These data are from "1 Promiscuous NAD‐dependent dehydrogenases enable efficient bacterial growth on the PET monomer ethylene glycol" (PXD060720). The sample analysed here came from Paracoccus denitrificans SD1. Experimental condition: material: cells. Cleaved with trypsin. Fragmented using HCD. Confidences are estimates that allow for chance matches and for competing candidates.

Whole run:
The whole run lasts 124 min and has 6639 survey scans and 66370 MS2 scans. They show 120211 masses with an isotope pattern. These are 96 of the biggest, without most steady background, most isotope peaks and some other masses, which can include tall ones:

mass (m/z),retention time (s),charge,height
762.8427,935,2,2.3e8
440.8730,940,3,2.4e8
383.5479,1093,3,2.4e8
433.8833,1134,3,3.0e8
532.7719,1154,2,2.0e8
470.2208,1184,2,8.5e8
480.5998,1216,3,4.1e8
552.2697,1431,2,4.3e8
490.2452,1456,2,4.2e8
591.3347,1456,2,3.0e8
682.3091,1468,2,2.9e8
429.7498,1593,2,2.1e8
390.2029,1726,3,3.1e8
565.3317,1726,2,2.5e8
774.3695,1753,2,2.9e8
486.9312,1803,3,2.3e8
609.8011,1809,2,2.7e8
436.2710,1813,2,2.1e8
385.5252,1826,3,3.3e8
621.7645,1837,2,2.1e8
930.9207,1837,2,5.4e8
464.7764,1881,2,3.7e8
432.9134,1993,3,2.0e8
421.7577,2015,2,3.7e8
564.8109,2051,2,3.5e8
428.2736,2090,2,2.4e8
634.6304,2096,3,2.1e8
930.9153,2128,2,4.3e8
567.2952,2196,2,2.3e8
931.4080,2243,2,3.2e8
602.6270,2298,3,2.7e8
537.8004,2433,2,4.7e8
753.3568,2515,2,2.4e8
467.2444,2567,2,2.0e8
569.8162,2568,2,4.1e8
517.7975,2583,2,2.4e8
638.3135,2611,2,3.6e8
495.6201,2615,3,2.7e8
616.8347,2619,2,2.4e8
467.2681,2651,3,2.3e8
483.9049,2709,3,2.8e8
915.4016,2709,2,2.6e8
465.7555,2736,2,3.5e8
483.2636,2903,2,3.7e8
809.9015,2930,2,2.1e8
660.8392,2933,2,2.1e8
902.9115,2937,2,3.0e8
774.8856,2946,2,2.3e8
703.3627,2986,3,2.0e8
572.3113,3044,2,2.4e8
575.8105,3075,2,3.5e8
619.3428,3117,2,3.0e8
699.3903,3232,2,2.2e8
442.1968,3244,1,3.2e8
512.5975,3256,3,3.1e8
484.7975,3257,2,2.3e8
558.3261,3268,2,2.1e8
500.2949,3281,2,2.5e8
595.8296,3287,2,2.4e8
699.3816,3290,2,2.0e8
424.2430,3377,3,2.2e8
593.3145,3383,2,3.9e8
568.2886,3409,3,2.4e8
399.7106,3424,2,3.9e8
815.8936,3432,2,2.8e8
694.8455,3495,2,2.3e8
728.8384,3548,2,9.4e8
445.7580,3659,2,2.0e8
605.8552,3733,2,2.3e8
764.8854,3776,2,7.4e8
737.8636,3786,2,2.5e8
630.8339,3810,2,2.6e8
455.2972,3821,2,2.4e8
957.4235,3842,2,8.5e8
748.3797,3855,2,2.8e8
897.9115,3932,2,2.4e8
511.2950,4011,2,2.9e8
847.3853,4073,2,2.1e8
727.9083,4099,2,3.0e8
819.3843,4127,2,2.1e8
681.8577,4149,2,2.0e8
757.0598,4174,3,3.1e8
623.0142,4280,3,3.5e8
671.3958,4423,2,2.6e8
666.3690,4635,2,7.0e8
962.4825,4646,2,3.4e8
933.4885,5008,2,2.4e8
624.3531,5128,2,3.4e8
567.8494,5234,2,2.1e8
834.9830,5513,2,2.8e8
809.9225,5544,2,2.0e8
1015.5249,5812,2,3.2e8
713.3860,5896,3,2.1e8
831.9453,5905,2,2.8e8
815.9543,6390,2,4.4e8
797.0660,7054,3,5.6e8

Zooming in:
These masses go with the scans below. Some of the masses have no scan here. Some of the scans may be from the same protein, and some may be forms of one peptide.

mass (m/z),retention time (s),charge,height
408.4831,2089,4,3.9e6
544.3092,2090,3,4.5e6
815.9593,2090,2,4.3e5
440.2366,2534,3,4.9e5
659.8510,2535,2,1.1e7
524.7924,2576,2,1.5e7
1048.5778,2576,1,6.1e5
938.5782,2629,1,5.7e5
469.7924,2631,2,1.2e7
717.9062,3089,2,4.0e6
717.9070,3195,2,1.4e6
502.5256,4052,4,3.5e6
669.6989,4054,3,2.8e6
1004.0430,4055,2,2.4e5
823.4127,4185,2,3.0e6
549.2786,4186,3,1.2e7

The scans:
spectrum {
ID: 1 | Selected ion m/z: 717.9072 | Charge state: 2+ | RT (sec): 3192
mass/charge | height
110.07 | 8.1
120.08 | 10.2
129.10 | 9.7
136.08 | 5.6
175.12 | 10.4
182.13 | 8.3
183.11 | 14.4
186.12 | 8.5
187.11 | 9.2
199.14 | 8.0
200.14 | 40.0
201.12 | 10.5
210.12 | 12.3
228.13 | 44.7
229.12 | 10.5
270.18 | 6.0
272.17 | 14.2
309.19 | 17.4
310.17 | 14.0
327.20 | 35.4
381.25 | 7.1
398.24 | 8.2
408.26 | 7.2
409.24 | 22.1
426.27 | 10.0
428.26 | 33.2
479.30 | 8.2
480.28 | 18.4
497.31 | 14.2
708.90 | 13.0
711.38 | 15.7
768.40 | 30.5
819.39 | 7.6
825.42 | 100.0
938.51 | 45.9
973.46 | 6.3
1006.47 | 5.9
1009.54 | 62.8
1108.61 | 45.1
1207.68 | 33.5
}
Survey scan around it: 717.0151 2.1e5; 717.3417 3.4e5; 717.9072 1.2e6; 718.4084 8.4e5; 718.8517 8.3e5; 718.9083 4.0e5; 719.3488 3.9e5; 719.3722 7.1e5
Fragment assignments:
825.42 → y9
1009.54 → y11
938.51 → y10
1108.61 → y12
228.13 → b2
200.14 → a2
327.20 → b3
1207.68 → y13
428.26 → y4
768.40 → y8
409.24 → b4-17
480.28 → b5-17
309.19 → b3-18
711.38 → y7
272.17 → y2
497.31 → b5
310.17 → b3-17
708.90 → prec-18^2
210.12 → b2-18
175.12 → y1
426.27 → b4
479.30 → b5-18
199.14 → int(VV)
408.26 → b4-18
270.18 → int(VVA)
ID: QVVVALGGPAN(deam)GVPR
Chance of being right: 0.95
Other candidates: -

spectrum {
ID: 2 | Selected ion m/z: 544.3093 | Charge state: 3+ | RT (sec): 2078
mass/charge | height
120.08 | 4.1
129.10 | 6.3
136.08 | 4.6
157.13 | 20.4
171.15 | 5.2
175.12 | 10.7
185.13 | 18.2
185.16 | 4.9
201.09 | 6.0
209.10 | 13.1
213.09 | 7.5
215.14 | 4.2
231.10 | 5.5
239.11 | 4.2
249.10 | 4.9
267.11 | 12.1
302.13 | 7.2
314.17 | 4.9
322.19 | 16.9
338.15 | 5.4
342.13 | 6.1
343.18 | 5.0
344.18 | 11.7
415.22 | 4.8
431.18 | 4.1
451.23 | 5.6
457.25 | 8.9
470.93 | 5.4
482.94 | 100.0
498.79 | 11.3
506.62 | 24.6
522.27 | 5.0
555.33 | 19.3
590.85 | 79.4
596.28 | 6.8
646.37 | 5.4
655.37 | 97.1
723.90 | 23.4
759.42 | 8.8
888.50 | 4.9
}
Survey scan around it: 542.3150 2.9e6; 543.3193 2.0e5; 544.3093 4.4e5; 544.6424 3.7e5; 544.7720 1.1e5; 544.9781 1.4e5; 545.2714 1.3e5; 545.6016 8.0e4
Fragment assignments:
482.94 → y14^3
655.37 → y13^2
590.85 → y12^2
506.62 → y15^3
723.90 → y14^2
157.13 → a2
555.33 → y11^2
185.13 → b2
322.19 → b3
209.10 → int(AH)
267.11 → int(HE)
498.79 → y10^2
175.12 → y1
457.25 → y4
759.42 → y15^2
201.09 → int(EA)
451.23 → b4
338.15 → int(AHE)
646.37 → y13-18^2
522.27 → b5
249.10 → int(HE-18)
314.17 → int(EAI)
239.11 → int(HE-28)
ID: IAHEAIAALAGRPQGR
Chance of being right: 0.99
Other candidates: -

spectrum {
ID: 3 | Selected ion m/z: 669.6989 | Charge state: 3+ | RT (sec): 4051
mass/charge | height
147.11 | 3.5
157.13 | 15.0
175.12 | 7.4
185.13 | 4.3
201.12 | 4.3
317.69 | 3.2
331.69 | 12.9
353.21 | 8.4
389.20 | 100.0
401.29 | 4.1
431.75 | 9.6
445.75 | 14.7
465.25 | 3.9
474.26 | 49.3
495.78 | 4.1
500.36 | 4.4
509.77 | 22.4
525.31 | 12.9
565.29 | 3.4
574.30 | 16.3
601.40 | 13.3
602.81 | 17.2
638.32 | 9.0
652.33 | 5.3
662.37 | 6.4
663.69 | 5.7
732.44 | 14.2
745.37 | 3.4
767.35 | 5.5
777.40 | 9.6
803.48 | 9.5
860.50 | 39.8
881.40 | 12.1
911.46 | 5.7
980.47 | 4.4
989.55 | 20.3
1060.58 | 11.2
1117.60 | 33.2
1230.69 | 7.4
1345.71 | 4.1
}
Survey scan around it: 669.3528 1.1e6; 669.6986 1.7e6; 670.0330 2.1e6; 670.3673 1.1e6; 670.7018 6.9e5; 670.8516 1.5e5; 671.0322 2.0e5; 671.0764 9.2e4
Fragment assignments:
389.20 → b7^2
474.26 → b9^2
860.50 → y8
1117.60 → y11
509.77 → b10^2
989.55 → y9
602.81 → b12^2
574.30 → b11^2
445.75 → b8^2
732.44 → y6
601.40 → y5
331.69 → b6^2
525.31 → b5
1060.58 → y10
777.40 → b7
803.48 → y7
638.32 → b13^2
1230.69 → y12
175.12 → y1
662.37 → b6
663.69 → prec-18^3
500.36 → y4
201.12 → int(VT)
401.29 → y3
1345.71 → y13
465.25 → b9-18^2
745.37 → b15-18^2
565.29 → b11-18^2
ID: RPVTAHDLGAEGAMTVLLR
Chance of being right: 0.99
Other candidates: -
Probable second peptide in the scan: AIDKEIKDIVNDSAEFAK, charge 3, m/z 669.35; its peaks: y1 147.11, b2 185.13, y6 652.33, y7 767.35, y8 881.40, y9 980.47

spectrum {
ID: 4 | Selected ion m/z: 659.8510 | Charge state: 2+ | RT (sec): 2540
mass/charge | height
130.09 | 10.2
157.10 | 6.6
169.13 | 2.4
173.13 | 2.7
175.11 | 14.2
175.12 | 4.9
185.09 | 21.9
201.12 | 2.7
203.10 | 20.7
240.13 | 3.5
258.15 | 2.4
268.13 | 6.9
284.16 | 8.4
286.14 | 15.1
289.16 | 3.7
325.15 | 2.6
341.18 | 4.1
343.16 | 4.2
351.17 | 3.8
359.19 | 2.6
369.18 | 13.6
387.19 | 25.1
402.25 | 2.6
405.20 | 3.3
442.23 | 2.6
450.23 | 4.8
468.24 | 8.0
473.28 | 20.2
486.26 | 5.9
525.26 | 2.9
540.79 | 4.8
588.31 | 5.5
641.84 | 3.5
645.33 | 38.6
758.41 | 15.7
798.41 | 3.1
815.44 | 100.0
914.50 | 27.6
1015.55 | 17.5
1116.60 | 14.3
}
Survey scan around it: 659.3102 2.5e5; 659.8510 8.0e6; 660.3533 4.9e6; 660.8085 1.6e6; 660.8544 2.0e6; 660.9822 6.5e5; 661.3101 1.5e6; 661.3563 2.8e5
Fragment assignments:
815.44 → y8
645.33 → y6
914.50 → y9
387.19 → b4-18
185.09 → b2-18
203.10 → b2
473.28 → y4
1015.55 → y10
758.41 → y7
286.14 → b3-18
1116.60 → y11
175.11 → a2
157.10 → int(VG)
486.26 → b5-18
588.31 → y5
175.12 → y1
343.16 → int(GLGD)
289.16 → y2
240.13 → int(TVG-18)
405.20 → b4
798.41 → y8-17
173.13 → int(TV-28)
201.12 → int(TV)
402.25 → y3
359.19 → int(TTVG)
258.15 → int(TVG)
ID: TTTTVGLGDALNR
Chance of being right: 0.99
Other candidates: -

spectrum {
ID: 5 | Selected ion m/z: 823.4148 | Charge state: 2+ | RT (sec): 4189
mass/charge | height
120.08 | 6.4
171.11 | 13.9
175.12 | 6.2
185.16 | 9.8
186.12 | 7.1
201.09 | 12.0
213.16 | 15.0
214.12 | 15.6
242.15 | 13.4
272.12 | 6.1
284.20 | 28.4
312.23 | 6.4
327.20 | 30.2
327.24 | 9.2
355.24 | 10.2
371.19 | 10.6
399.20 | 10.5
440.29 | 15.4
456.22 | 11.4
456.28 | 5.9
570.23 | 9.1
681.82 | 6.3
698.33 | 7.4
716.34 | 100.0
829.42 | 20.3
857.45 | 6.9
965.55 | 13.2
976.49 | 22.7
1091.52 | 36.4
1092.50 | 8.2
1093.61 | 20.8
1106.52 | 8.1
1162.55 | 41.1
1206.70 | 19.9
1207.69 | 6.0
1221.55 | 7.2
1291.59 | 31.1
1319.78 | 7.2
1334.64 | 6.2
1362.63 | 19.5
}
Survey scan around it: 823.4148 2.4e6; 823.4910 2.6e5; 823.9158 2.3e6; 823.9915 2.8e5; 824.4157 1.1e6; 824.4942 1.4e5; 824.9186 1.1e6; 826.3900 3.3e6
Fragment assignments:
716.34 → y6
1162.55 → y10
1091.52 → y9
1291.59 → y11
284.20 → b3
976.49 → y8
829.42 → y7
1362.63 → y12
171.11 → b2
242.15 → int(GLA)
201.09 → int(AE)
456.22 → y4
371.19 → int(GLAE)
399.20 → y3
355.24 → b4
327.24 → a4
570.23 → int(PYGHD)
698.33 → y6-18
120.08 → immonium F
681.82 → y12^2
272.12 → int(AEA)
ID: LGLAEADFLPYGHDK
Chance of being right: 0.99
Other candidates: -

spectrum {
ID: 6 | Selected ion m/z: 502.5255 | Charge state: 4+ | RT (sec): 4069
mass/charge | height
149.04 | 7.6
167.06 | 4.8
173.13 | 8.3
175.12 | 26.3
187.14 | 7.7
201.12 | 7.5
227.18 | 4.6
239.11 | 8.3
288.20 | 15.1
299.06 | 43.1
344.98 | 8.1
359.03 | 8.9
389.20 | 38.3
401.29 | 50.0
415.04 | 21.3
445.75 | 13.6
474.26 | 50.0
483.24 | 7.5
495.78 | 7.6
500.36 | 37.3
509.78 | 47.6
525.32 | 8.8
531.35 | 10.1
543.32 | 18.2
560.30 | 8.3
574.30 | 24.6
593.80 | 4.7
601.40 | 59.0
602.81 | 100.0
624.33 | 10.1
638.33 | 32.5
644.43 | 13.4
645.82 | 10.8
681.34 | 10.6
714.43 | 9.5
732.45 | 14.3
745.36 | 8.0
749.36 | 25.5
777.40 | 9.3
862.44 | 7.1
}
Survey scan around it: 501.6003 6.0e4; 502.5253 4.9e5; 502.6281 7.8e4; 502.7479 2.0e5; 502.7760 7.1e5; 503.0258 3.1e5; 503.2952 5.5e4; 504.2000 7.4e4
Same neutral mass as scan 3, in a different charge state and at about the same time. Shared peaks include scan 3's b10^2, b11^2, b12^2, b13^2, y1, y3, y4 and y5.
Fragment assignments:
602.81 → b12^2
601.40 → y5
401.29 → y3
474.26 → b9^2
509.78 → b10^2
389.20 → b7^2
500.36 → y4
638.33 → b13^2
175.12 → y1
574.30 → b11^2
288.20 → y2
445.75 → b8^2
714.43 → y6-18
777.40 → b7
525.32 → b5
173.13 → int(VT-28)
745.36 → b15-18^2
201.12 → int(VT)
593.80 → b12-18^2
227.18 → int(LL)
ID: RPVTAHDLGAEGAMTVLLR
Chance of being right: 0.99
Other candidates: -

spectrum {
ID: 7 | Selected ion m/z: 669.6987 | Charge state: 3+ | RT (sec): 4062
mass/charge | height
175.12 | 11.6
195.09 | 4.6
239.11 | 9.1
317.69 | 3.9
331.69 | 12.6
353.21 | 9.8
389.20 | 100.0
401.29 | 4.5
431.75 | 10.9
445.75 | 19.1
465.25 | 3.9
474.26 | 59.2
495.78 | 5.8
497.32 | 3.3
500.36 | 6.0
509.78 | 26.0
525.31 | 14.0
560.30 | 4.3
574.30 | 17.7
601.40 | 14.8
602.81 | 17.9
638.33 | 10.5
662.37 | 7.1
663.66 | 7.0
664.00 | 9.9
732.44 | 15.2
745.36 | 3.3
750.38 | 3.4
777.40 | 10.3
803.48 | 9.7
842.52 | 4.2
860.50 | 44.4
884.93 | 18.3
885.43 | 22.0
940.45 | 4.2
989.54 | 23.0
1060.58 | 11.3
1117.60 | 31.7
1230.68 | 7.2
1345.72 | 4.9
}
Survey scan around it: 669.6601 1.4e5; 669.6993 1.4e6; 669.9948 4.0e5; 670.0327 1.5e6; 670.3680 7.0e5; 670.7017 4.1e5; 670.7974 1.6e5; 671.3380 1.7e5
Same precursor as scan 3 and at about the same time. The peaks in common include scan 3's y6, y7, y8, y9, y10, y11, y12 and y13.
Fragment assignments:
389.20 → b7^2
474.26 → b9^2
860.50 → y8
1117.60 → y11
509.78 → b10^2
989.54 → y9
445.75 → b8^2
602.81 → b12^2
574.30 → b11^2
732.44 → y6
601.40 → y5
525.31 → b5
331.69 → b6^2
175.12 → y1
1060.58 → y10
638.33 → b13^2
777.40 → b7
803.48 → y7
1230.68 → y12
662.37 → b6
500.36 → y4
1345.72 → y13
401.29 → y3
465.25 → b9-18^2
745.36 → b15-18^2
497.32 → a5
ID: RPVTAHDLGAEGAMTVLLR
Chance of being right: 0.99
Other candidates: -

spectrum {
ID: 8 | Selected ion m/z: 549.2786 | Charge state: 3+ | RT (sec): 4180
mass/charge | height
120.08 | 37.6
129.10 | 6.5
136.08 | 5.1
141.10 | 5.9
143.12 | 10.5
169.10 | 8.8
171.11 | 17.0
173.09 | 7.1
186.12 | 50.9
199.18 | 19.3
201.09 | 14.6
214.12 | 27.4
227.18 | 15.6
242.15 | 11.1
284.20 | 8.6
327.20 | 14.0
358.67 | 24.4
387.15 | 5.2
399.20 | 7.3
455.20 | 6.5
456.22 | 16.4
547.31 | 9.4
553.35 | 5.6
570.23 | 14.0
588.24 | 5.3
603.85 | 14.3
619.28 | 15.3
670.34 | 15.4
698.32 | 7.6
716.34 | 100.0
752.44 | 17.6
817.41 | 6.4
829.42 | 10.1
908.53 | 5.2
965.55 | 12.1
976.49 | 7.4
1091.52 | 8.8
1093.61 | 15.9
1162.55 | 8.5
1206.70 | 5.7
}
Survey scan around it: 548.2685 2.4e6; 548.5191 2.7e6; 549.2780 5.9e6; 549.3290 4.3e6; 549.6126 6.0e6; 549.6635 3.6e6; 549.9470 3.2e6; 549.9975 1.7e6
The same neutral mass as scan 5, at another charge and at about the same time. The peaks in common include scan 5's b3, y3, y4, y6, y7, y8, y9 and y10.
Fragment assignments:
716.34 → y6
120.08 → immonium F
358.67 → y6^2
171.11 → b2
456.22 → y4
670.34 → b7
619.28 → y5
201.09 → int(AE)
570.23 → int(PYGHD)
242.15 → int(GLA)
143.12 → a2
829.42 → y7
1091.52 → y9
284.20 → b3
1162.55 → y10
698.32 → y6-18
976.49 → y8
399.20 → y3
173.09 → int(AE-28)
129.10 → y1-18
455.20 → int(PYGH)
817.41 → b8
387.15 → int(AEAD)
136.08 → immonium Y
ID: LGLAEADFLPYGHDK
Chance of being right: 0.99
Other candidates: -
Probable second peptide in the scan: NVLIIGAGGVAQVVAHK, charge 3, m/z 549.33; its peaks: b2 214.12, b3 327.20, y5 553.35, y7 752.44, y9 908.53, y10 965.55, y12 1093.61, y13 1206.70

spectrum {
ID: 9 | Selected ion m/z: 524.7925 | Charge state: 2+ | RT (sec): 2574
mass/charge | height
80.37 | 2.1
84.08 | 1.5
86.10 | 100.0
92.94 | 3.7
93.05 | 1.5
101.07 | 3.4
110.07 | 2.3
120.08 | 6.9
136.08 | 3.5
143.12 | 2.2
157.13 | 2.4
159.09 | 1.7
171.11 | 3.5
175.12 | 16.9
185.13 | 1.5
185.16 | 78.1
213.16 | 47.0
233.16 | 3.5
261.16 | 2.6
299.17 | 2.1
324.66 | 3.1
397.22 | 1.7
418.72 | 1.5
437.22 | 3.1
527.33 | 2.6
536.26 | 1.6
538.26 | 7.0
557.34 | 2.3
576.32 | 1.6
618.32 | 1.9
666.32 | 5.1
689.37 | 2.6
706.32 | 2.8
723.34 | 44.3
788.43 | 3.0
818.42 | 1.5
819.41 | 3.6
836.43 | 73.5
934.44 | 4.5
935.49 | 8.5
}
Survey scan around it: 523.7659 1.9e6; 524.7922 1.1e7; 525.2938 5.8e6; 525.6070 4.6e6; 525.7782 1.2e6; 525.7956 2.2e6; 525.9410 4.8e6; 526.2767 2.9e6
Fragment assignments:
86.10 → immonium L/I
185.16 → a2
836.43 → y7
213.16 → b2
723.34 → y6
175.12 → y1
935.49 → y8
538.26 → y4
120.08 → immonium F
666.32 → y5
171.11 → int(IG)
101.07 → immonium Q
437.22 → y3
324.66 → y5-18^2
706.32 → y6-17
143.12 → int(IG-28)
299.17 → int(IGQ)
418.72 → y7^2
818.42 → y7-18
ID: IVIGQTFDR
Chance of being right: 0.99
Other candidates: -

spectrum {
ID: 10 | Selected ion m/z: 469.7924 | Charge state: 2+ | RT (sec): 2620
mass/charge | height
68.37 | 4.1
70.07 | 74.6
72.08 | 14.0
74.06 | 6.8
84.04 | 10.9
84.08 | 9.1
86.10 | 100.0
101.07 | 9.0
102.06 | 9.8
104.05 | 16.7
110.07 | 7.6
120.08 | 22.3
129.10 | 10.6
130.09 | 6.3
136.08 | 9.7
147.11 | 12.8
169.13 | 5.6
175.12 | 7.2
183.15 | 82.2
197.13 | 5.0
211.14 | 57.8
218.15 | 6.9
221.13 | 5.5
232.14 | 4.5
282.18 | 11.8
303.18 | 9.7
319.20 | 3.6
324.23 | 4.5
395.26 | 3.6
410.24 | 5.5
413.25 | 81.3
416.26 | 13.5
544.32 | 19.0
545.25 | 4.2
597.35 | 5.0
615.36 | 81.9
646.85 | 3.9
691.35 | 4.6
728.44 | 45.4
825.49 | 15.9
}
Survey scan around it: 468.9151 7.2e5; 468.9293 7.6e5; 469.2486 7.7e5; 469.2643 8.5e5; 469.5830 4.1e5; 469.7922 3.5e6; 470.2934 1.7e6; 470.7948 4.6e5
Fragment assignments:
86.10 → immonium L/I
183.15 → a2
615.36 → y6
413.25 → y8^2
70.07 → immonium P
211.14 → b2
728.44 → y7
544.32 → y5
825.49 → y8
416.26 → y4
282.18 → int(PIA)
84.04 → immonium Q-17
303.18 → y3
101.07 → immonium Q
175.12 → y1
410.24 → int(PIAQ)
324.23 → b3
232.14 → y2
395.26 → b4
ID: LPIAQIAGR
Chance of being right: 0.99
Other candidates: -

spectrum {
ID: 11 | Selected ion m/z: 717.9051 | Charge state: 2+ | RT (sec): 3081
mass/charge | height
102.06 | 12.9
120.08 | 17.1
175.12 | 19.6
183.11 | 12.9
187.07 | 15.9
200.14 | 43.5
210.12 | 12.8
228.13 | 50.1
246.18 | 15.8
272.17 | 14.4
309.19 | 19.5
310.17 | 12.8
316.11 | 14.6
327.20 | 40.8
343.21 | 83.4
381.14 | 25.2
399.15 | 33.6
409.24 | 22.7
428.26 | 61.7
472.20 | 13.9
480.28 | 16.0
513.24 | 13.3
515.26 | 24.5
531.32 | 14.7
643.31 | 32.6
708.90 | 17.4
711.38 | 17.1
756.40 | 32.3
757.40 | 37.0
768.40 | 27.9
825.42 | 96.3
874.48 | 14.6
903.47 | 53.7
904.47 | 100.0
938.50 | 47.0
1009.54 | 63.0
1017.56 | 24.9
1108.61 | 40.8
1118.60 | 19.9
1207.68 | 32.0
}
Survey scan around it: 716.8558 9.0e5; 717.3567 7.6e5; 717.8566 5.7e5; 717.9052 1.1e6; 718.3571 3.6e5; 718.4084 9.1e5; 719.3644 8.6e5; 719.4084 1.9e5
The same precursor as scan 1, but 2 min earlier. The peaks in common include that scan's y4, y7, y8, y9, y10, y11, y12 and y13.
Fragment assignments:
825.42 → y9
1009.54 → y11
428.26 → y4
228.13 → b2
938.50 → y10
200.14 → a2
1108.61 → y12
327.20 → b3
1207.68 → y13
768.40 → y8
409.24 → b4-17
175.12 → y1
309.19 → b3-18
708.90 → prec-18^2
711.38 → y7
480.28 → b5-17
187.07 → int(AN(deam))
272.17 → y2
310.17 → b3-17
210.12 → b2-18
ID: QVVVALGGPAN(deam)GVPR
Chance of being right: 0.98
Other candidates: -

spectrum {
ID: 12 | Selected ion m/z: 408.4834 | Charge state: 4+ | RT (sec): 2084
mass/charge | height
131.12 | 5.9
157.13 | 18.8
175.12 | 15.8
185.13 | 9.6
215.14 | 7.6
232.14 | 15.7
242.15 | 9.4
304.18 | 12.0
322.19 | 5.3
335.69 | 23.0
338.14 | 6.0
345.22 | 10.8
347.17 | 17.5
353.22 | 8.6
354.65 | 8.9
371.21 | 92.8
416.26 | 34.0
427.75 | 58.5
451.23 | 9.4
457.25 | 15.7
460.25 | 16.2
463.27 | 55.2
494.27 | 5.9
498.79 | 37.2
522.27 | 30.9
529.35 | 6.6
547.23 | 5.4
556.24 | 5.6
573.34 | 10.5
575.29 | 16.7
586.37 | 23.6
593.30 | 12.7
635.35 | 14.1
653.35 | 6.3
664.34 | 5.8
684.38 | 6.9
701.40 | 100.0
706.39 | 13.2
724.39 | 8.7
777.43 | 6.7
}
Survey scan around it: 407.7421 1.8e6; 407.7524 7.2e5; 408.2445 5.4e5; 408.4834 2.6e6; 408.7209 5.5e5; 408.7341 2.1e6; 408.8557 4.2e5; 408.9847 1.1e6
Same neutral mass as scan 2, at another charge and at about the same time. Shared peaks include that scan's b2, b3, b4, b5, y1, y4 and y10^2.
Fragment assignments:
371.21 → y7^2
427.75 → y8^2
463.27 → y9^2
498.79 → y10^2
522.27 → b5
335.69 → y6^2
157.13 → a2
175.12 → y1
232.14 → y2
457.25 → y4
635.35 → b6
706.39 → b7
185.13 → b2
451.23 → b4
242.15 → int(LAG)
724.39 → y7-17
777.43 → b8
653.35 → y6-17
338.14 → int(AHE)
494.27 → a5
322.19 → b3
ID: IAHEAIAALAGRPQGR
Chance of being right: 0.99
Other candidates: -

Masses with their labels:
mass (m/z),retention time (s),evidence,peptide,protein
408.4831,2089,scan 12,IAHEAIAALAGRPQGR,fhs1
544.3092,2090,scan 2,IAHEAIAALAGRPQGR,fhs1
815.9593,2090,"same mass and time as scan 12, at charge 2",IAHEAIAALAGRPQGR,fhs1
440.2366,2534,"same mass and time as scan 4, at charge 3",TTTTVGLGDALNR,fhs1
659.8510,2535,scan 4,TTTTVGLGDALNR,fhs1
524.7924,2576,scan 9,IVIGQTFDR,fhs1
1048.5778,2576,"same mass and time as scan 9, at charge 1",IVIGQTFDR,fhs1
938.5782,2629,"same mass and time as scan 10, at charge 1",LPIAQIAGR,fhs1
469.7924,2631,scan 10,LPIAQIAGR,fhs1
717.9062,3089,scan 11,QVVVALGGPAN(deam)GVPR,fhs1
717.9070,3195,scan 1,QVVVALGGPAN(deam)GVPR,fhs1
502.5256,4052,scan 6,RPVTAHDLGAEGAMTVLLR,fhs1
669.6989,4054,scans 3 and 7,RPVTAHDLGAEGAMTVLLR,fhs1
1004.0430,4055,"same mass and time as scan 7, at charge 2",RPVTAHDLGAEGAMTVLLR,fhs1
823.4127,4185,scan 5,LGLAEADFLPYGHDK,fhs1
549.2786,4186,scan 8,LGLAEADFLPYGHDK,fhs1

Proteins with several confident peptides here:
- Scans 1, 2, 3, 4, 5, 6, 7, 8, 9, 10, 11 and 12: 7 peptides of Formate--tetrahydrofolate ligase (fhs1, A1B1M8). These scans cover residues 14-37, 40-55, 72-84, 176-190 and 222-249 of its 555 residues.